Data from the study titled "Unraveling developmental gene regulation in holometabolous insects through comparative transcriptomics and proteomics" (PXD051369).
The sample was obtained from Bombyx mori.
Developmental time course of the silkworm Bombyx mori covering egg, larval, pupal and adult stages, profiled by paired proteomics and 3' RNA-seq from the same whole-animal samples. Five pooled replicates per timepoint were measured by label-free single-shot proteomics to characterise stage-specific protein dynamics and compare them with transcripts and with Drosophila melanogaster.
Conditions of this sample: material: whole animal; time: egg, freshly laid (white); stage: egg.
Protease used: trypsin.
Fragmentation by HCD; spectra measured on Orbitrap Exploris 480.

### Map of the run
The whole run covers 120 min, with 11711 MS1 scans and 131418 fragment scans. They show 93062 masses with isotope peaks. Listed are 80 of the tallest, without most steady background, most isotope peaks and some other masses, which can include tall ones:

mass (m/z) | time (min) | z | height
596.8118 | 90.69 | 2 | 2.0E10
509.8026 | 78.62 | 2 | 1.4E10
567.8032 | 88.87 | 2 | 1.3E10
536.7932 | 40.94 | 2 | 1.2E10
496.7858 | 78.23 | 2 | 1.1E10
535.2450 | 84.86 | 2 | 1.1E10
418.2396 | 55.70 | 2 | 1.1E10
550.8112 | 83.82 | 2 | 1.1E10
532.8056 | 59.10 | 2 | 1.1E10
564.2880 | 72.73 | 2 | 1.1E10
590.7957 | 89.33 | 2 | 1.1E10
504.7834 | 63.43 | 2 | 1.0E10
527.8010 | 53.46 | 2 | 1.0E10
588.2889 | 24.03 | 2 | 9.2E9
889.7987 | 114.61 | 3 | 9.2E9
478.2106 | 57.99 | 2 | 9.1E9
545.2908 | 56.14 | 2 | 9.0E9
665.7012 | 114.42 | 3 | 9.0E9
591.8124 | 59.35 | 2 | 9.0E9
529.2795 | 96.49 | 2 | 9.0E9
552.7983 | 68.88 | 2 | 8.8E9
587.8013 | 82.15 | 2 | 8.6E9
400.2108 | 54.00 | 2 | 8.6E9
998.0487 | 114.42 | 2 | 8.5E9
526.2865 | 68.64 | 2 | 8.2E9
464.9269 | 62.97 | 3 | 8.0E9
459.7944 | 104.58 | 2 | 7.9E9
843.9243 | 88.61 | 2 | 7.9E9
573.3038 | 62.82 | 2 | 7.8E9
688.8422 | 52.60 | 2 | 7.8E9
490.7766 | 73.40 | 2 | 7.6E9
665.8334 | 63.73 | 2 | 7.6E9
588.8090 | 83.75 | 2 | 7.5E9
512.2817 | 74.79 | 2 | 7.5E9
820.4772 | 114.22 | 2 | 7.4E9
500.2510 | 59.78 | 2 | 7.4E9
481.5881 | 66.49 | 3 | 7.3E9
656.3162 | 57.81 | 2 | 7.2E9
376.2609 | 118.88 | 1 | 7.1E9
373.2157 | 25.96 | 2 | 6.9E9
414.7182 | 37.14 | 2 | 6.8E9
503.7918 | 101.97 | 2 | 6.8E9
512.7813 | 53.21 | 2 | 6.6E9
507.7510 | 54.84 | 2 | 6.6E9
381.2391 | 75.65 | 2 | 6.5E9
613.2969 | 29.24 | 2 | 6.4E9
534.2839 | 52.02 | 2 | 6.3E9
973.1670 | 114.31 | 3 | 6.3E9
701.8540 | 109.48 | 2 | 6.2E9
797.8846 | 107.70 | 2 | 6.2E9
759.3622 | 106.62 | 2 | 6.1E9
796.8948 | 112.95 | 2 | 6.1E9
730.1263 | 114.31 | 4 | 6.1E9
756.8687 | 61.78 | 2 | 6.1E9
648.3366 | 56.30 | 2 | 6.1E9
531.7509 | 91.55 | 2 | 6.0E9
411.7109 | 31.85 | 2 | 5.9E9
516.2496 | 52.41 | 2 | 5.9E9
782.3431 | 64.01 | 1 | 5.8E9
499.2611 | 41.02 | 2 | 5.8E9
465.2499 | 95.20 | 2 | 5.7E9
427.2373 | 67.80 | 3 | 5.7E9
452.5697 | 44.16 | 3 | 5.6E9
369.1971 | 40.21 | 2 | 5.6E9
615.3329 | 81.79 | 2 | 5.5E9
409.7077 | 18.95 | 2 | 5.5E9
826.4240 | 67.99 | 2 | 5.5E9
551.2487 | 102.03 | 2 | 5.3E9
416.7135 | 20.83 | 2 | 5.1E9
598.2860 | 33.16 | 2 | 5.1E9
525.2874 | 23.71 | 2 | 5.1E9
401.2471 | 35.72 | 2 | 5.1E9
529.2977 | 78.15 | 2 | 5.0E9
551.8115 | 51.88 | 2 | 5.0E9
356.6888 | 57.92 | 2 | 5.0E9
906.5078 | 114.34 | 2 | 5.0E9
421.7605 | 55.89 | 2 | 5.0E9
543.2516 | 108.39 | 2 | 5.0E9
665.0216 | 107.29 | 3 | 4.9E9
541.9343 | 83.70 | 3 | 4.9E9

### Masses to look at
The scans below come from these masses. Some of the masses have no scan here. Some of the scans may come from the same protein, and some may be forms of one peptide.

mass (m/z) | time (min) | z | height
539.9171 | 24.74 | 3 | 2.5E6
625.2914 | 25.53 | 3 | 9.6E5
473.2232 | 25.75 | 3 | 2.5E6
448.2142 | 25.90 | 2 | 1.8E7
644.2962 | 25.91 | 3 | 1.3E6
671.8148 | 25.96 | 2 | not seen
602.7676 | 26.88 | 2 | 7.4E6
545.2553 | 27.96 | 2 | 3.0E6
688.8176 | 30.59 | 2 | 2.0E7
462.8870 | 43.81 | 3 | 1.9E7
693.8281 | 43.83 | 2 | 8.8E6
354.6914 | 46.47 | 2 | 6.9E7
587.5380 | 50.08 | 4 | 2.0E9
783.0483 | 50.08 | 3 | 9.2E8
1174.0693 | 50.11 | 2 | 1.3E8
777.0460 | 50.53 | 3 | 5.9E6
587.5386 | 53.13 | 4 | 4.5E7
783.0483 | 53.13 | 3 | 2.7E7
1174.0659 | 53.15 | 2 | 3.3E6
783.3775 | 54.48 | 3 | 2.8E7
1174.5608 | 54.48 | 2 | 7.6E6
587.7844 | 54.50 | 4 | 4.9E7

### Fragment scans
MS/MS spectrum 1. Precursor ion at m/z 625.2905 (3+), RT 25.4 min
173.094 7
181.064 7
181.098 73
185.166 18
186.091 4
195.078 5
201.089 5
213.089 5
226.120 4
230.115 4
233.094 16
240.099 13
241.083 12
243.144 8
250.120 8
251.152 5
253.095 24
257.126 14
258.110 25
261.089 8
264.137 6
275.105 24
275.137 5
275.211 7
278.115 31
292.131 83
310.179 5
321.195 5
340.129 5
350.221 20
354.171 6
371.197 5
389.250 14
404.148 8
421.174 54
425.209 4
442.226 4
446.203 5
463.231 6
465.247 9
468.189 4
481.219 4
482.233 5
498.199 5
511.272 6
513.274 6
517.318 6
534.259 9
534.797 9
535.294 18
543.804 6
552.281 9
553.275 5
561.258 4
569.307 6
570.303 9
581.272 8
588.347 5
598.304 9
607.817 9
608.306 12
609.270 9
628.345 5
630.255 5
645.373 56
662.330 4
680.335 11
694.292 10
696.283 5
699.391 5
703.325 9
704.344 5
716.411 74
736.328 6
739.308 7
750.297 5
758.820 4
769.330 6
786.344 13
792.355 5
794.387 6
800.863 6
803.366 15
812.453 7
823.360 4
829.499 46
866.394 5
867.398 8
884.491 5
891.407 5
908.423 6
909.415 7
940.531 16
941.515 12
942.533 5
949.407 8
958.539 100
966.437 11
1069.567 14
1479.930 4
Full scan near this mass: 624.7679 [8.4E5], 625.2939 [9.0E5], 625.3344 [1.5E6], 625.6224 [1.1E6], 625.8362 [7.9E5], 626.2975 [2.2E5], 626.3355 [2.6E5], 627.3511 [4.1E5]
Assignment: VIHDSQNNYDREQQQ
Match confidence: fairly high, 90%
Protein: Vitellogenin (VG, Q27309)
Fragment assignments:
185.17: a2
257.13: y2-H2O
258.11: y2-NH3
275.14: y2
350.22: b3
446.20: b8-NH3^2
465.25: b4
534.26: b5-H2O
552.28: b5
662.33: b6-H2O
680.34: b6
736.33: b12^2
786.34: y6-NH3
794.39: b7
803.37: y6
891.41: b8-NH3
908.42: b8
949.41: y7-NH3
966.44: y7

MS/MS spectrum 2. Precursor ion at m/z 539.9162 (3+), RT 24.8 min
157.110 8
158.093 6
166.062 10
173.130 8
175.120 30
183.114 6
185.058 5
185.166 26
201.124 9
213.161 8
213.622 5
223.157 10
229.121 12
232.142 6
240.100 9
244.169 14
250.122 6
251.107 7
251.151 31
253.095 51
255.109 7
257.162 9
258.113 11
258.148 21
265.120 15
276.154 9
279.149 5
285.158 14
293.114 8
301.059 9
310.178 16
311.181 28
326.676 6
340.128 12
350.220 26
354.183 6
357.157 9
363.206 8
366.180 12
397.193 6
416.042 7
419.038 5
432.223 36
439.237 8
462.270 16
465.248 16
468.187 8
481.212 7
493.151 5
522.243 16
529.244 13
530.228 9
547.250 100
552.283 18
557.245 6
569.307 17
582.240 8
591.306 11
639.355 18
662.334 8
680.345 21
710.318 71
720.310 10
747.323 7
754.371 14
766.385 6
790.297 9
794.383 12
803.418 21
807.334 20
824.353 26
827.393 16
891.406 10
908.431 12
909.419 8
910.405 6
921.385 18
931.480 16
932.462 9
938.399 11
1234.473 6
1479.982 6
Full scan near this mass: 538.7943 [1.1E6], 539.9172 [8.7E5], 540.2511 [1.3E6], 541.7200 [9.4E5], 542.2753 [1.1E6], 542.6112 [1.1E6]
Compared with scan 1, the neutral mass is about 256.12 Da lighter. Recurring here: that scan's b3, b4, b5, b6, b7 and b8. Moved by the same mass: scan 1's y6 to 547.25 (y4 here), y7 to 710.32 (y5 here).
Assignment: VIHDSQNNYDREQ
Match confidence: high, 99%
Protein: Vitellogenin (VG, Q27309)
Fragment assignments:
185.17: a2
213.16: b2
223.16: int. IH-CO
251.15: int. IH
253.10: int. HD
258.11: y2-H2O
265.12: y4-H2O^2
340.13: int. HDS
350.22: b3
366.18: int. IHD
432.22: y3
465.25: b4
468.19: int. HDSQ
529.24: y4-H2O
530.23: y4-NH3
547.25: y4
552.28: b5
662.33: b6-H2O
680.35: b6
710.32: y5
766.39: a7
794.38: b7
807.33: y6-NH3
824.35: y6
891.41: b8-NH3
908.43: b8
921.39: y7-NH3
938.40: y7

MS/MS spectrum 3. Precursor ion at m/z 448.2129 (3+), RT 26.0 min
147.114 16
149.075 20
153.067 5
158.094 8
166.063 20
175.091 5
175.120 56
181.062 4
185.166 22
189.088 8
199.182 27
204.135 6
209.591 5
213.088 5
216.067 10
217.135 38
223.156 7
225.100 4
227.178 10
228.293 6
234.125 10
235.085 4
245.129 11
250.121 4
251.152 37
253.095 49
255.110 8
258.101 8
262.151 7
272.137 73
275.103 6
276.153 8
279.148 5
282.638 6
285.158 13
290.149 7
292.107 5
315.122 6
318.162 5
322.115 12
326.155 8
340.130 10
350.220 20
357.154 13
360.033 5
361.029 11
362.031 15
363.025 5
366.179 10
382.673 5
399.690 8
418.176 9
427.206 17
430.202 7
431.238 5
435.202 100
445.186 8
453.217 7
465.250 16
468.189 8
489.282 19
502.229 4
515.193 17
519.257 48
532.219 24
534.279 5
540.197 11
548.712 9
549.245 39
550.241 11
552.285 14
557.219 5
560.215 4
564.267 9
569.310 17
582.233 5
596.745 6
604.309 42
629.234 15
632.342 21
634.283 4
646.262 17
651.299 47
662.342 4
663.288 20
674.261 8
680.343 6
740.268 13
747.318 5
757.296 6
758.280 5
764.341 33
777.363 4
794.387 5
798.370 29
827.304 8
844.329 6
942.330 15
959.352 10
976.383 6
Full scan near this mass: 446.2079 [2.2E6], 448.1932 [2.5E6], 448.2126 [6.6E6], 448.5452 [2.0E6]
Assignment: unassigned

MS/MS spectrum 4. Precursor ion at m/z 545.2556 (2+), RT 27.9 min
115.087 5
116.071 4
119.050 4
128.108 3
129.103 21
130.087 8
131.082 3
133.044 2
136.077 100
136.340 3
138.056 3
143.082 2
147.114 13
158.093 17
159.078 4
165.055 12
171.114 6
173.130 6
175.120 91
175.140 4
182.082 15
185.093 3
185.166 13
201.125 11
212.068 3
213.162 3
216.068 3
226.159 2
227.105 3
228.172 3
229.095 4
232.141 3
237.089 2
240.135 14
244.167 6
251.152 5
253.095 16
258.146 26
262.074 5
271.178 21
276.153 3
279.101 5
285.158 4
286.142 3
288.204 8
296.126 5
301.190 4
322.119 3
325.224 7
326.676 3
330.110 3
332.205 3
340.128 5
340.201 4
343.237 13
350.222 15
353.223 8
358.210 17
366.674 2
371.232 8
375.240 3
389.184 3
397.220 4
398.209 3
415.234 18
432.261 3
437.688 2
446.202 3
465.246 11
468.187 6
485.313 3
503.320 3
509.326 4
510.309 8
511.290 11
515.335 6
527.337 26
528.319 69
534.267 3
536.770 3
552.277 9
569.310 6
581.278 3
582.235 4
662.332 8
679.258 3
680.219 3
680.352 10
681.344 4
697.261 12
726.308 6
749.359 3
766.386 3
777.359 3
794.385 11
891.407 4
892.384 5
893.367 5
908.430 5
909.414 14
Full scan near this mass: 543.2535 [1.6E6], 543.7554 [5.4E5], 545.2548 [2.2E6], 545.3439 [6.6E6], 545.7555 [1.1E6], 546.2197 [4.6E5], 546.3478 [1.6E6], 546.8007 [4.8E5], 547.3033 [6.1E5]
Relative to scan 2, the neutral mass is about 528.23 Da lighter. Recurring here: that scan's b2, b3, b4, b5, b7 and b8. Moved by the same mass: that scan's y5 to 182.08 (y1 here), y6 to 296.13 (y2 here).
Assignment: VIHDSQNNY
Match confidence: fairly high, 85%
Protein: Vitellogenin (VG, Q27309)
Fragment assignments:
136.08: Y immonium
182.08: y1
185.17: a2
213.16: b2
279.10: y2-NH3
296.13: y2
322.12: int. HDS-H2O
340.13: int. HDS
350.22: b3
389.18: b7-NH3^2
446.20: b8-NH3^2
465.25: b4
468.19: int. HDSQ
534.27: b5-H2O
552.28: b5
662.33: b6-H2O
766.39: a7
777.36: b7-NH3
794.39: b7
891.41: b8-NH3
908.43: b8

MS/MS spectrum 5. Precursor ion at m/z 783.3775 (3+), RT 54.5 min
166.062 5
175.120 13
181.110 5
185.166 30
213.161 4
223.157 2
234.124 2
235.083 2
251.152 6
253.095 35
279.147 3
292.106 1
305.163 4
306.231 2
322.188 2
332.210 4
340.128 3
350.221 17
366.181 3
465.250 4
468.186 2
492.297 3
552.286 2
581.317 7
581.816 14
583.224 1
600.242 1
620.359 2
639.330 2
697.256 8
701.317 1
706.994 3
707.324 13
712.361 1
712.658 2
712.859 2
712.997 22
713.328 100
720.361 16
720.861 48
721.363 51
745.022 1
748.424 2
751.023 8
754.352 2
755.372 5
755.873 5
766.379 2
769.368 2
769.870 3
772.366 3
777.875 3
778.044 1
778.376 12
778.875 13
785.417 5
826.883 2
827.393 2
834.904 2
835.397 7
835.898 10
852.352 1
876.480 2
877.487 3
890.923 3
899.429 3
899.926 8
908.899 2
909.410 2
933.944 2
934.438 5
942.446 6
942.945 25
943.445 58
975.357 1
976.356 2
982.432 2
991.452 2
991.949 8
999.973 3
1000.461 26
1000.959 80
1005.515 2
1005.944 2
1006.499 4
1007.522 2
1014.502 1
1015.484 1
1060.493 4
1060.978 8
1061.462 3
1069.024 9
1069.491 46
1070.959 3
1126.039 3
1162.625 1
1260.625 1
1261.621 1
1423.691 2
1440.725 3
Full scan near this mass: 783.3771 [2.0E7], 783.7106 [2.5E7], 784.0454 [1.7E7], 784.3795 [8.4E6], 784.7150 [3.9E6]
Against scan 1, the neutral mass is about 474.26 Da heavier. Recurring here: scan 1's b3, b4 and b5.
Assignment: VIHDSQNN[+0.9840]YDREQQQGLFR
Match confidence: fairly high, 85%
Protein: Vitellogenin (VG, Q27309)
Fragment assignments:
175.12: y1
185.17: a2
213.16: b2
305.16: y2-NH3
322.19: y2
332.21: b3-H2O
350.22: b3
465.25: b4
492.30: y4
552.29: b5
581.32: y9^2
620.36: y5
712.66: y17^3
720.36: y11^2
748.42: y6
769.37: y12-NH3^2
769.87: y12-NH3^2 isotope
777.88: y12^2
834.90: y13^2
876.48: y7
909.41: b8
933.94: y15-NH3^2
942.45: y15^2
991.45: y16-NH3^2
999.97: y16^2
1005.52: y8

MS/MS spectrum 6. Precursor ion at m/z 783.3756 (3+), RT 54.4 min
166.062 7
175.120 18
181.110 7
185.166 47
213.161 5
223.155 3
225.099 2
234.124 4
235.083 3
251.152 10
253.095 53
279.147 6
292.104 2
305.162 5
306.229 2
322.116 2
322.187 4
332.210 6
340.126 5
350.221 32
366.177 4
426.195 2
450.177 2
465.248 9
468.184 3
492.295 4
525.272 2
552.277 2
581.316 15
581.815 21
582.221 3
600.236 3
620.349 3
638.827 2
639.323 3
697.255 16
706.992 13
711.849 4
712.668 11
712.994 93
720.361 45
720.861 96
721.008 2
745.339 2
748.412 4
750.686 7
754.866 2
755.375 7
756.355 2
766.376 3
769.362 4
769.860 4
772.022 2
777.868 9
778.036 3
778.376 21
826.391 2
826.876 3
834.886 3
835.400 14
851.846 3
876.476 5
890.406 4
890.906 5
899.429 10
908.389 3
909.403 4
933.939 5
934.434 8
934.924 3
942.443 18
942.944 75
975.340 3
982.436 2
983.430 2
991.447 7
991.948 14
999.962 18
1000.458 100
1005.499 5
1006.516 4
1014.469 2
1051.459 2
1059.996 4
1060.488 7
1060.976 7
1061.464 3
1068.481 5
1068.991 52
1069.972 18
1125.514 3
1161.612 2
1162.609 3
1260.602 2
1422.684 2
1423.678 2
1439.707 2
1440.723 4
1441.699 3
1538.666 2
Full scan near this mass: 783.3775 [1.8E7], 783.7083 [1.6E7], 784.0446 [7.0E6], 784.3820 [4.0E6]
Same precursor as scan 5 and at about the same time. The peaks in common include scan 5's y7, y8, y9^2, y11^2, y12^2, y13^2, y15^2 and y16^2.
Assignment: VIHDSQNN[+0.9840]YDREQQQGLFR
Match confidence: high, 99%
Protein: Vitellogenin (VG, Q27309)
Fragment assignments:
175.12: y1
185.17: a2
213.16: b2
305.16: y2-NH3
322.12: int. HDS-H2O
322.19: y2
332.21: b3-H2O
340.13: int. HDS
350.22: b3
366.18: int. IHD
465.25: b4
468.18: int. HDSQ
492.30: y4
552.28: b5
581.32: y9^2
581.82: y9^2 isotope
620.35: y5
638.83: y10^2
639.32: y10^2 isotope
711.85: y11-NH3^2
720.36: y11^2
748.41: y6
769.36: y12-NH3^2
769.86: y12-NH3^2 isotope
777.87: y12^2
826.39: y13-NH3^2
834.89: y13^2
876.48: y7
890.41: y14-NH3^2
890.91: y14-NH3^2 isotope
909.40: b8
933.94: y15-NH3^2
934.43: y15-NH3^2 isotope
942.44: y15^2
991.45: y16-NH3^2
991.95: y16-NH3^2 isotope
999.96: y16^2
1005.50: y8
1068.48: y17^2
1161.61: y9
1422.68: y11-NH3
1423.68: y11-NH3 isotope
1439.71: y11

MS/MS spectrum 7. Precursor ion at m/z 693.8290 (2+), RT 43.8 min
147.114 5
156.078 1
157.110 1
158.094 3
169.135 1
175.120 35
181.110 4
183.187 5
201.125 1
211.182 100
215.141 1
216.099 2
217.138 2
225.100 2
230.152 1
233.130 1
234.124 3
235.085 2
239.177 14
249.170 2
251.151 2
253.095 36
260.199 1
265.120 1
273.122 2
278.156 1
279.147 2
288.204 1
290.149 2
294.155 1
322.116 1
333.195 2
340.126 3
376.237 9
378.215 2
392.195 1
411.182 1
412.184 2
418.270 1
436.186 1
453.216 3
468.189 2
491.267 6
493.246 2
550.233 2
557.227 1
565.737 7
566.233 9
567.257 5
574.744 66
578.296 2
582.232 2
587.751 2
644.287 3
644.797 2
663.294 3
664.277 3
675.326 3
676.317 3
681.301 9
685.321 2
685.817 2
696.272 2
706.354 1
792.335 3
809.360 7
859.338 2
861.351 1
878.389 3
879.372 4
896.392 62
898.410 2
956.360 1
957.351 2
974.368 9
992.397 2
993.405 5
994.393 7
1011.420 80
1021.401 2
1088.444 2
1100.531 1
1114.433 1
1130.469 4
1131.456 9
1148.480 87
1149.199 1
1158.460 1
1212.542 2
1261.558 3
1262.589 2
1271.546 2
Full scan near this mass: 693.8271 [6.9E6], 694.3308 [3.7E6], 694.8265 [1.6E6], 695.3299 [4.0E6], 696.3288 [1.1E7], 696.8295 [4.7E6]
Assignment: [+26.0157]-VIHDSQNNYDR
Match confidence: fairly high, 90%
Protein: Vitellogenin (VG, Q27309)
Fragment assignments:
157.11: y1-H2O
158.09: y1-NH3
175.12: y1
211.18: a2
216.10: int. SQ
225.10: int. HD-CO
239.18: b2
251.15: int. IH
253.10: int. HD
273.12: y2-NH3
290.15: y2
322.12: int. HDS-H2O
340.13: int. HDS
376.24: b3
436.19: y3-NH3
453.22: y3
468.19: int. HDSQ
491.27: b4
550.23: y4-NH3
565.74: y9-H2O^2
566.23: y9-NH3^2
567.26: y4
574.74: y9^2
578.30: b5
663.29: y5-H2O
664.28: y5-NH3
681.30: y5
685.32: p-NH3^2
685.82: p-NH3^2 isotope
706.35: b6
792.34: y6-NH3
809.36: y6
878.39: y7-H2O
879.37: y7-NH3
896.39: y7
993.41: y8-H2O
994.39: y8-NH3
1011.42: y8
1130.47: y9-H2O
1131.46: y9-NH3
1148.48: y9
1212.54: b10
1261.56: y10

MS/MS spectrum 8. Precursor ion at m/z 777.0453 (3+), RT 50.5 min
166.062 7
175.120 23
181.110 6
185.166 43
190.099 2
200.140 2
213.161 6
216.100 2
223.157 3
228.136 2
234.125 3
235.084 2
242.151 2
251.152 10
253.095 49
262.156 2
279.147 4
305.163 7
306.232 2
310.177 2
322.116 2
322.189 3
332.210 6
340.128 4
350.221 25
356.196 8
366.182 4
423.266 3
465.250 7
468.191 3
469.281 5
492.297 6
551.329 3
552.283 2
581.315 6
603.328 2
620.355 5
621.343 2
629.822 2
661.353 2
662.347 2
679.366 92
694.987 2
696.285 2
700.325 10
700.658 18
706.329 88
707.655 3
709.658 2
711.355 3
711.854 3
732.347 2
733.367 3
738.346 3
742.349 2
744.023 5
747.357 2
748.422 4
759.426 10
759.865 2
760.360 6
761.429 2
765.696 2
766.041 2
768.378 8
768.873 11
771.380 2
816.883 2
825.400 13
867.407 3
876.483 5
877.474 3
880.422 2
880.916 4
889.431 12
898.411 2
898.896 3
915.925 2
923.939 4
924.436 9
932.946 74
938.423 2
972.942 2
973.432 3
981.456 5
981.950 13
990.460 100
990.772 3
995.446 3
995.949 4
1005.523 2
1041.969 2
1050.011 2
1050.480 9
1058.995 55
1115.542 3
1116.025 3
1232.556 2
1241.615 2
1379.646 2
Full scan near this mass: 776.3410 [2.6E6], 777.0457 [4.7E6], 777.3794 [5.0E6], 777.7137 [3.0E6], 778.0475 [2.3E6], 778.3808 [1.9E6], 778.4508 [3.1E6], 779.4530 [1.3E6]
Relative to scan 6, this peptide measures about 18.99 Da lighter. Shared peaks include scan 6's b5, y1, y2, y4, y5, y6, y7 and y9^2. Moved by the same mass, divided by the ion's charge: that scan's y12^2 to 768.38, y13^2 to 825.40, y15^2 to 932.95, y16^2 to 990.46, y17^2 to 1059.00.
Assignment: VIHDSQNNYD[-18.0106]REQQQGLFR
Match confidence: fairly high, 90%
Protein: Vitellogenin (VG, Q27309)
Fragment assignments:
175.12: y1
185.17: a2
213.16: b2
216.10: int. SQ
223.16: int. IH-CO
251.15: int. IH
253.10: int. HD
305.16: y2-NH3
322.12: int. HDS-H2O
322.19: y2
332.21: b3-H2O
340.13: int. HDS
350.22: b3
366.18: int. IHD
465.25: b4
468.19: int. HDSQ
492.30: y4
552.28: b5
581.32: y9^2
603.33: y5-NH3
620.36: y5
629.82: y10^2
706.33: y17^3
711.36: y11^2
711.85: y11^2 isotope
744.02: y18^3
748.42: y6
759.87: y12-NH3^2
768.38: y12^2
768.87: y12^2 isotope
816.88: y13-NH3^2
825.40: y13^2
876.48: y7
880.42: y14-H2O^2
880.92: y14-NH3^2
889.43: y14^2
923.94: y15-H2O^2
924.44: y15-NH3^2
932.95: y15^2
981.46: y16-H2O^2
981.95: y16-NH3^2
990.46: y16^2
1005.52: y8
1050.48: y17-NH3^2
1059.00: y17^2
1115.54: y18^2
1241.62: y10-NH3

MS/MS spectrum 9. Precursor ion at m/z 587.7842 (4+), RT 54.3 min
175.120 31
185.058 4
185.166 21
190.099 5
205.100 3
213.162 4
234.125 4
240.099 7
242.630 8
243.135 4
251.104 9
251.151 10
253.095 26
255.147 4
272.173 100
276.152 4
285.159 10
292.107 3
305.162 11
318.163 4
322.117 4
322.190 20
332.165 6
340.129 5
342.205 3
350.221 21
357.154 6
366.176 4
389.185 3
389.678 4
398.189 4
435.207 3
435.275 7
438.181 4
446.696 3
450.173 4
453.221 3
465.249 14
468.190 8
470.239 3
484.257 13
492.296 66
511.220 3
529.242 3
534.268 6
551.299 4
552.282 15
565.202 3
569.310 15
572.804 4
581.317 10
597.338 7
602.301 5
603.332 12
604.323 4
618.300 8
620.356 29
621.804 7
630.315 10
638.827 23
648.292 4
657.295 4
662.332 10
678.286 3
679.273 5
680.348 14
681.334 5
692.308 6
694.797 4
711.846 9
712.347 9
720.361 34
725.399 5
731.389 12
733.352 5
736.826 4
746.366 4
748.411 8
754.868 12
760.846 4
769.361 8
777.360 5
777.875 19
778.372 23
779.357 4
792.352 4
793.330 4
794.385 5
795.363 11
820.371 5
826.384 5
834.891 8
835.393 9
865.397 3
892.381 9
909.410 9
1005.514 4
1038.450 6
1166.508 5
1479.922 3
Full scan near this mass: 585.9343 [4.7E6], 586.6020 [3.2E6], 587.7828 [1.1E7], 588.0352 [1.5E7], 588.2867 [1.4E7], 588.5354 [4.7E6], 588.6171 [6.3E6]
The same neutral mass as scan 6, at another charge and at about the same time. Recurring here: that scan's y5, y6, y8, y9^2, y10^2, y11^2, y12^2 and y13^2.
Assignment: VIHDSQNN[+0.9840]YDREQQQGLFR
Match confidence: fairly high, 95%
Protein: Vitellogenin (VG, Q27309)
Fragment assignments:
175.12: y1
185.17: a2
213.16: b2
251.15: int. IH
253.10: int. HD
305.16: y2-NH3
322.12: int. HDS-H2O
322.19: y2
332.17: b6-NH3^2
340.13: int. HDS
350.22: b3
389.19: b7-NH3^2
435.28: y3
446.70: b8-NH3^2
465.25: b4
468.19: int. HDSQ
492.30: y4
529.24: int. DREQ
534.27: b5-H2O
552.28: b5
572.80: y9-NH3^2
581.32: y9^2
603.33: y5-NH3
620.36: y5
630.32: y10-NH3^2
638.83: y10^2
662.33: b6-H2O
711.85: y11-NH3^2
712.35: y11-NH3^2 isotope
720.36: y11^2
731.39: y6-NH3
736.83: b12^2
748.41: y6
769.36: y12-NH3^2
777.36: b7-NH3
777.88: y12^2
778.37: y12^2 isotope
792.35: b13-NH3^2
794.39: b7
826.38: y13-NH3^2
834.89: y13^2
835.39: y13^2 isotope
892.38: b8-NH3
909.41: b8
1005.51: y8

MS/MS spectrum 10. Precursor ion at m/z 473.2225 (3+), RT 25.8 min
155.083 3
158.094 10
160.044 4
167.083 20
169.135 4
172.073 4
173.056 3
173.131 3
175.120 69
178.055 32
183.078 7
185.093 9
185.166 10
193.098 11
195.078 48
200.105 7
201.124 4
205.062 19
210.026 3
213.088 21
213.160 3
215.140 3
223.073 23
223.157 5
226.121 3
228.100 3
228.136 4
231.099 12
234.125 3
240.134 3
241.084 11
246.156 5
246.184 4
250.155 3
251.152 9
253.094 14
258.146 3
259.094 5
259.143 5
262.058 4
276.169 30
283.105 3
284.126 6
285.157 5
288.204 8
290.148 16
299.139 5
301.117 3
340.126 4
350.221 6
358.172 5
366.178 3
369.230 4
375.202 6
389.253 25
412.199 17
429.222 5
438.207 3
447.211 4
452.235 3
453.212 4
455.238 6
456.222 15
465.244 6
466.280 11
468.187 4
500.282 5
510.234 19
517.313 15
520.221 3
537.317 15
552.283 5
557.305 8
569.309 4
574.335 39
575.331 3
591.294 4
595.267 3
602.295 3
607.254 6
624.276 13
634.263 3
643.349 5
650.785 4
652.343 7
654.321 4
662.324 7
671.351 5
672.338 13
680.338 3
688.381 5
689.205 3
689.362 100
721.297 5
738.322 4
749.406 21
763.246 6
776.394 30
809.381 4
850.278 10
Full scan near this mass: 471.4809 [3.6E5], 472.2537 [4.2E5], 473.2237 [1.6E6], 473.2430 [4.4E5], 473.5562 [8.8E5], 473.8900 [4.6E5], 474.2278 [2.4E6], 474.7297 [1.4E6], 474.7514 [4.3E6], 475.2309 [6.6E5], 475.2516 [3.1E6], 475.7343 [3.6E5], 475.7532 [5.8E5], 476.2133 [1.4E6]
Assignment: VIHDSQNNYD[+57.0215]R
Match confidence: very low, 35%
Protein: Vitellogenin (VG, Q27309), if the peptide is right
Fragment assignments:
158.09: y1-NH3
175.12: y1
185.17: a2
213.16: b2
350.22: b3
465.24: b4
510.23: y3
552.28: b5
607.25: y4-NH3
624.28: y4
650.79: y10-H2O^2
652.34: a6
662.32: b6-H2O
680.34: b6
721.30: y5-NH3
738.32: y5

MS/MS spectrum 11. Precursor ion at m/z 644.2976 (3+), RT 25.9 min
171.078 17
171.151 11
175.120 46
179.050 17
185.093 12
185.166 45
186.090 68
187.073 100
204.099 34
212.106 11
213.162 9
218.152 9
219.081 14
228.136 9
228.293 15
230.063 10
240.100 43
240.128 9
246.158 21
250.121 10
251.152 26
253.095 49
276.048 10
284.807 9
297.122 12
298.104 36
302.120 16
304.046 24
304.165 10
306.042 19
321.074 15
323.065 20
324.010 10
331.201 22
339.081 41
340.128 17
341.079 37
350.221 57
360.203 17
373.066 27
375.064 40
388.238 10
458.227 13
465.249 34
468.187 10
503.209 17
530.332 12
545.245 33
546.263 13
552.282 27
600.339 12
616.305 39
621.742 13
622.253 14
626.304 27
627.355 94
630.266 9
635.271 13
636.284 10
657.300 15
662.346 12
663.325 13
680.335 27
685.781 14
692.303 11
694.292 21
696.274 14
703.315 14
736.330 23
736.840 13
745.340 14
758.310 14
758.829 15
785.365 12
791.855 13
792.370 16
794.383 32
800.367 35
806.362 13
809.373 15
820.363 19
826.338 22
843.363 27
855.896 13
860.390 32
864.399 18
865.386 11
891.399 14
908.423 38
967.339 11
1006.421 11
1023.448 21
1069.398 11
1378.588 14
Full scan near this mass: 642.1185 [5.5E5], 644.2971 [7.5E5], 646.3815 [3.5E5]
Compared with scan 1, the neutral mass is about 57.02 Da heavier. Shared peaks include scan 1's b3, b4, b5, b6, b7, b8 and b12^2. Shifted by that mass: that scan's y6 to 860.39 (y7 here), y7 to 1023.45 (y8 here).
Assignment: VIHDSQNNYDREQQQG
Match confidence: high, 99%
Protein: Vitellogenin (VG, Q27309)
Fragment assignments:
185.17: a2
186.09: y2-H2O
187.07: y2-NH3
204.10: y2
213.16: b2
340.13: int. HDS
350.22: b3
465.25: b4
468.19: int. HDSQ
552.28: b5
680.34: b6
736.33: b12^2
791.86: b13-NH3^2
794.38: b7
800.37: b13^2
843.36: y7-NH3
860.39: y7
864.40: b14^2
891.40: b8-NH3
908.42: b8
1006.42: y8-NH3
1023.45: y8

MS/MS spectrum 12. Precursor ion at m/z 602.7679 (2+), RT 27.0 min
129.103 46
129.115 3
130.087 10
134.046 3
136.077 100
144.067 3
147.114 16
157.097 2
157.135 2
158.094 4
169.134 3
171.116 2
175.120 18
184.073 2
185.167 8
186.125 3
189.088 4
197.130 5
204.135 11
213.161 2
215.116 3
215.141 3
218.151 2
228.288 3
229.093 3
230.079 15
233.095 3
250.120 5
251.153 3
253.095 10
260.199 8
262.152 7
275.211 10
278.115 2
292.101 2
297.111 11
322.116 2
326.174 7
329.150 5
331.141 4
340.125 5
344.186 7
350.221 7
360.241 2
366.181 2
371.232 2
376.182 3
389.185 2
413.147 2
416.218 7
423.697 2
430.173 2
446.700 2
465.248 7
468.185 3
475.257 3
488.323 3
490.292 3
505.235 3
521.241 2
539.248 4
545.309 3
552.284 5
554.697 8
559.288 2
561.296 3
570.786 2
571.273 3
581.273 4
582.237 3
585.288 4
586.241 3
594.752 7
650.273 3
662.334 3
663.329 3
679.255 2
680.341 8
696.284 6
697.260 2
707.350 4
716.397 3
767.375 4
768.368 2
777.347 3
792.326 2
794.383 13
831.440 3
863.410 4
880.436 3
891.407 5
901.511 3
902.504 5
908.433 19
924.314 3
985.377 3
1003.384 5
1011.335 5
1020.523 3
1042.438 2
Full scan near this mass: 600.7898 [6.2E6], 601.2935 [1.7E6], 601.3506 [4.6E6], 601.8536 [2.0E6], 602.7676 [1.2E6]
Compared with scan 4, this peptide measures about 115.02 Da heavier. Shared peaks include that scan's b2, b3, b4, b5, b7 and b8. Moved by the same mass: scan 4's y1 to 297.11 (y2 here).
Assignment: VIHDSQNNYD
Match confidence: high, 99%
Protein: Vitellogenin (VG, Q27309)
Fragment assignments:
134.05: y1
136.08: Y immonium
185.17: a2
213.16: b2
297.11: y2
322.12: int. HDS-H2O
340.13: int. HDS
350.22: b3
366.18: int. IHD
389.19: b7-NH3^2
465.25: b4
468.19: int. HDSQ
552.28: b5
662.33: b6-H2O
680.34: b6
794.38: b7
880.44: a8
891.41: b8-NH3
908.43: b8

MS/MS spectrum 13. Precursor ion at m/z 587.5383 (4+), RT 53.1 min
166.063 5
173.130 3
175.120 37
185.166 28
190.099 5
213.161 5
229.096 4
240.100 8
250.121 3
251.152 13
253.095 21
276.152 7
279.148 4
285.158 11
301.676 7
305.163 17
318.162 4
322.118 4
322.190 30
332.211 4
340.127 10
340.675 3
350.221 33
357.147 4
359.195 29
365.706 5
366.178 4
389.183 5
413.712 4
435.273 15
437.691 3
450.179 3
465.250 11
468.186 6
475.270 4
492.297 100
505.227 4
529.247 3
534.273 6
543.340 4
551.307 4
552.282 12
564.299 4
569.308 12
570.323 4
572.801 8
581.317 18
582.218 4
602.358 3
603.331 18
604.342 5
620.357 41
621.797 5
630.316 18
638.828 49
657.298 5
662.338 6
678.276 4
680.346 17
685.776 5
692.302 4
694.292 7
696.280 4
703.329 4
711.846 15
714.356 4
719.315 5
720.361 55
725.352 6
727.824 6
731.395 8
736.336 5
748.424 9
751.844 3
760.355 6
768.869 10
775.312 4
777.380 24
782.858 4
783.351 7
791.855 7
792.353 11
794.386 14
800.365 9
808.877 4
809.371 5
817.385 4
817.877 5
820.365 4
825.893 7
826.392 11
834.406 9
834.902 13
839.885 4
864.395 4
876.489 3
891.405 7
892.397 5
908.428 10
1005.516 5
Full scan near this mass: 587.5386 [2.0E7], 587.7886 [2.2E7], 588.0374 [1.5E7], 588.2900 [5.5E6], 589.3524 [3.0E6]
Against scan 6, the neutral mass is about 0.98 Da lighter. Shared peaks include that scan's y2, y4, y5, y6, y8, y9^2, y10^2 and y11^2. Shifted by that mass, divided by the ion's charge: scan 6's b8 to 908.43, y12^2 to 777.38, y13^2 to 834.41.
Assignment: VIHDSQNNYDREQQQGLFR
Match confidence: high, 99%
Protein: Vitellogenin (VG, Q27309)
Fragment assignments:
175.12: y1
185.17: a2
213.16: b2
229.10: int. NN
251.15: int. IH
253.10: int. HD
305.16: y2-NH3
322.12: int. HDS-H2O
322.19: y2
332.21: b3-H2O
340.13: int. HDS
340.68: b6^2
350.22: b3
366.18: int. IHD
389.18: b7-NH3^2
435.27: y3
465.25: b4
468.19: int. HDSQ
475.27: y4-NH3
492.30: y4
534.27: b5-H2O
552.28: b5
572.80: y9-NH3^2
581.32: y9^2
603.33: y5-NH3
620.36: y5
630.32: y10-NH3^2
638.83: y10^2
662.34: b6-H2O
680.35: b6
711.85: y11-NH3^2
720.36: y11^2
727.82: b12-NH3^2
731.40: y6-NH3
736.34: b12^2
748.42: y6
768.87: y12-NH3^2
777.38: y12^2
791.86: b13-NH3^2
792.35: b13-NH3^2 isotope
794.39: b7
800.37: b13^2
825.89: y13-NH3^2
826.39: y13-NH3^2 isotope
834.41: y13^2
834.90: y13^2 isotope
864.40: b14^2
891.41: b8-NH3
908.43: b8
1005.52: y8

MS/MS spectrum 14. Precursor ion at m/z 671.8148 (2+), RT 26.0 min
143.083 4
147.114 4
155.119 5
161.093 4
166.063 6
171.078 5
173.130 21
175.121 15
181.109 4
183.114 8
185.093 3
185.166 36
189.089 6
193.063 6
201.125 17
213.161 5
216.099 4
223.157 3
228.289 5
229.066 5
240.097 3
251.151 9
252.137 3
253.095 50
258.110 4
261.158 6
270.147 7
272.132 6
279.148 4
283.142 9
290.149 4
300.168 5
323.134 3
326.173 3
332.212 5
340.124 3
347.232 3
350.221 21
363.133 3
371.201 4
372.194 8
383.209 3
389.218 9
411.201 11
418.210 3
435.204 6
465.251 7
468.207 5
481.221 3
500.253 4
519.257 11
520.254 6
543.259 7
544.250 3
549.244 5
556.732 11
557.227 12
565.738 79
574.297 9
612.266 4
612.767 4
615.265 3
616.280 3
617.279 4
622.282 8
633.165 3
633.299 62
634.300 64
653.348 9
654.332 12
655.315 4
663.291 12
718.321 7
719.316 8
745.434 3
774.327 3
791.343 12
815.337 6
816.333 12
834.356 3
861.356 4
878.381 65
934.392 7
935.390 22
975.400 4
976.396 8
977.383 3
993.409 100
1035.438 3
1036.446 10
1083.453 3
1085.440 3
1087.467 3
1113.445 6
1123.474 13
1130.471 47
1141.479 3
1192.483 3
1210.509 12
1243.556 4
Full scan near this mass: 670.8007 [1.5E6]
Compared with scan 8, the neutral mass is about 986.50 Da lighter. Recurring here: scan 8's b2, b3, b4 and y1. Shifted by that mass, divided by the ion's charge: scan 8's y17^2 to 565.74 (y9^2 here), y18^2 to 622.28 (y10^2 here).
Assignment: VIHDSQNNYD[-18.0106]R
Match confidence: medium, 80%
Protein: Vitellogenin (VG, Q27309), if the peptide is right
Fragment assignments:
175.12: y1
185.17: a2
213.16: b2
216.10: int. SQ
223.16: int. IH-CO
251.15: int. IH
253.10: int. HD
332.21: b3-H2O
350.22: b3
435.20: y3
465.25: b4
549.24: y4
556.73: y9-H2O^2
557.23: y9-NH3^2
565.74: y9^2
622.28: y10^2
663.29: y5
774.33: y6-NH3
791.34: y6
861.36: y7-NH3
878.38: y7
975.40: y8-H2O
976.40: y8-NH3
993.41: y8
1113.45: y9-NH3
1130.47: y9
1243.56: y10

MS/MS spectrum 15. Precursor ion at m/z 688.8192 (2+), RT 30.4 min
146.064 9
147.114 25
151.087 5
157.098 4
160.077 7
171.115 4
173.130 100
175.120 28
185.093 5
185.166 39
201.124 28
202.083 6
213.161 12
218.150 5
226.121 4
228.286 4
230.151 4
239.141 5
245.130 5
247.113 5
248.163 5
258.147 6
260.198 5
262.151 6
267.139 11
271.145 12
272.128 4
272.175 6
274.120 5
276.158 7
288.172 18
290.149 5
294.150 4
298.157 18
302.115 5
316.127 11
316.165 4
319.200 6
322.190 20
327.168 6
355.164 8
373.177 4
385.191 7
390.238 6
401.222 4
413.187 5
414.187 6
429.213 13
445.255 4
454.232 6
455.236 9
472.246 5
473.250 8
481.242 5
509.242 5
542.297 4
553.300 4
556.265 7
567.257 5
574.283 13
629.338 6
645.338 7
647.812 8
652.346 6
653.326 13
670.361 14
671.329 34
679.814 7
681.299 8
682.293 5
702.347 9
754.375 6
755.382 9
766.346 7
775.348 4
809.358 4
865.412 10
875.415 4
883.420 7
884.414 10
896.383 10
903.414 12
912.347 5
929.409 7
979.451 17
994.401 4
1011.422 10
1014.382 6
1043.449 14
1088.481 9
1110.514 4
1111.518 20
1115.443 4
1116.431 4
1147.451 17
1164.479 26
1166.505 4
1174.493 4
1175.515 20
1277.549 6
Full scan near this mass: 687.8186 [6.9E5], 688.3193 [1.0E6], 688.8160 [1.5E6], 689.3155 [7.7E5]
Relative to scan 7, the neutral mass is about 10.02 Da lighter. Recurring here: scan 7's y1, y2, y4, y5, y6, y7 and y8. Moved by the same mass: scan 7's b4 to 481.24.
Assignment: VIH[+15.9949]DSQNNYDR
Match confidence: fairly high, 90%
Protein: Vitellogenin (VG, Q27309)
Fragment assignments:
175.12: y1
185.17: a2
213.16: b2
290.15: y2
481.24: b4
567.26: y4
679.81: p-H2O^2
681.30: y5
809.36: y6
896.38: y7
994.40: y8-NH3
1011.42: y8
1147.45: y9-NH3
1164.48: y9
1277.55: y10

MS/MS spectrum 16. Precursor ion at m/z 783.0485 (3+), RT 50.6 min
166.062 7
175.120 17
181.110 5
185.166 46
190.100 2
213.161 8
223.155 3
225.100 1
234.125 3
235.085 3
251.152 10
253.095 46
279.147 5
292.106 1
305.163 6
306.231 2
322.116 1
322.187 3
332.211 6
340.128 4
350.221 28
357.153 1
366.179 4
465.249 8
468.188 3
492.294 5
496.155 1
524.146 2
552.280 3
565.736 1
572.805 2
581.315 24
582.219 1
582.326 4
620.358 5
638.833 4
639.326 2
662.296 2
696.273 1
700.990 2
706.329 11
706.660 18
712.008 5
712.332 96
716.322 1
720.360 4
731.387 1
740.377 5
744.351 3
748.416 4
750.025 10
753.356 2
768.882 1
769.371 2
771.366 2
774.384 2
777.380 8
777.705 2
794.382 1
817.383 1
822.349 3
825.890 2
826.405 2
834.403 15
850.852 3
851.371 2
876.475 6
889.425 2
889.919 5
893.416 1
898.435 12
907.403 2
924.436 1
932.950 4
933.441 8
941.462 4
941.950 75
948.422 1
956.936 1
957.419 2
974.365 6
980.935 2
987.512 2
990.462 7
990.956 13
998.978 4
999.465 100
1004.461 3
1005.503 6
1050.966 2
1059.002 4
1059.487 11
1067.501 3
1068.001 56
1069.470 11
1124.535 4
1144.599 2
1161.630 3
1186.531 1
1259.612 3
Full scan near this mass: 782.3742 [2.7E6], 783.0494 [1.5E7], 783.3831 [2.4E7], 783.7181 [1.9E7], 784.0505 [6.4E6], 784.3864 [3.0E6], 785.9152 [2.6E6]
The same neutral mass as scan 13, at another charge, but 3 min earlier. The peaks in common include scan 13's y4, y5, y6, y9^2, y10^2, y11^2, y12^2 and y13^2.
Assignment: VIHDSQNNYDREQQQGLFR
Match confidence: high, 99%
Protein: Vitellogenin (VG, Q27309)
Fragment assignments:
175.12: y1
185.17: a2
213.16: b2
223.16: int. IH-CO
225.10: int. HD-CO
251.15: int. IH
253.10: int. HD
305.16: y2-NH3
322.12: int. HDS-H2O
322.19: y2
332.21: b3-H2O
340.13: int. HDS
350.22: b3
357.15: int. QNN
366.18: int. IHD
465.25: b4
468.19: int. HDSQ
492.29: y4
552.28: b5
572.81: y9-NH3^2
581.32: y9^2
620.36: y5
638.83: y10^2
712.33: y17^3
720.36: y11^2
731.39: y6-NH3
748.42: y6
750.03: y18^3
777.38: y12^2
794.38: b7
825.89: y13-NH3^2
834.40: y13^2
876.48: y7
889.43: y14-H2O^2
889.92: y14-NH3^2
898.44: y14^2
932.95: y15-H2O^2
933.44: y15-NH3^2
941.95: y15^2
948.42: b16-NH3^2
956.94: b16^2
987.51: y8-H2O
990.46: y16-H2O^2
990.96: y16-NH3^2
999.47: y16^2
1059.49: y17-NH3^2
1068.00: y17^2
1124.54: y18^2
1144.60: y9-NH3
1161.63: y9
1186.53: b10
1259.61: y10-NH3

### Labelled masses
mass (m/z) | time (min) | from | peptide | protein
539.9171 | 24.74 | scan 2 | VIHDSQNNYDREQ | VG
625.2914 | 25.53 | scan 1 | VIHDSQNNYDREQQQ | VG
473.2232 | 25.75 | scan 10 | VIHDSQNNYD[+57.0215]R (only a guess) | VG, if the peptide is right
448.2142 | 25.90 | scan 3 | not assigned | -
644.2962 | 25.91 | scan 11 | VIHDSQNNYDREQQQG | VG
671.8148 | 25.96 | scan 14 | VIHDSQNNYD[-18.0106]R (uncertain) | VG, if the peptide is right
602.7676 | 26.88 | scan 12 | VIHDSQNNYD | VG
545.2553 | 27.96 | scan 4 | VIHDSQNNY | VG
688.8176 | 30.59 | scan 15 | VIH[+15.9949]DSQNNYDR | VG
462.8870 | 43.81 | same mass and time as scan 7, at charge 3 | [+26.0157]-VIHDSQNNYDR | VG
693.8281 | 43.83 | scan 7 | [+26.0157]-VIHDSQNNYDR | VG
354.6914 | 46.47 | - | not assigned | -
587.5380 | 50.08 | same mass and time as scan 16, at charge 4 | VIHDSQNNYDREQQQGLFR | VG
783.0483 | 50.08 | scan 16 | VIHDSQNNYDREQQQGLFR | VG
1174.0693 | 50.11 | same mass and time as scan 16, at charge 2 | VIHDSQNNYDREQQQGLFR | VG
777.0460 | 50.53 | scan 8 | VIHDSQNNYD[-18.0106]REQQQGLFR | VG
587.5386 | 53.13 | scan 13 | VIHDSQNNYDREQQQGLFR | VG
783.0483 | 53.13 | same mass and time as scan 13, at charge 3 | VIHDSQNNYDREQQQGLFR | VG
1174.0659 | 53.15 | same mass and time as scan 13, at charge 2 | VIHDSQNNYDREQQQGLFR | VG
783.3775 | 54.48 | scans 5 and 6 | VIHDSQNN[+0.9840]YDREQQQGLFR | VG
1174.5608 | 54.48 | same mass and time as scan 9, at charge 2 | VIHDSQNN[+0.9840]YDREQQQGLFR | VG
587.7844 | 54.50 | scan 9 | VIHDSQNN[+0.9840]YDREQQQGLFR | VG

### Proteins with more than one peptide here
- Scans 1, 2, 4, 5, 6, 7, 8, 9, 11, 12, 13, 15 and 16: 7 peptides of Vitellogenin (VG, Q27309). These scans cover residues 156-174 of its 1782 residues. Scans 10 and 14 may belong here too.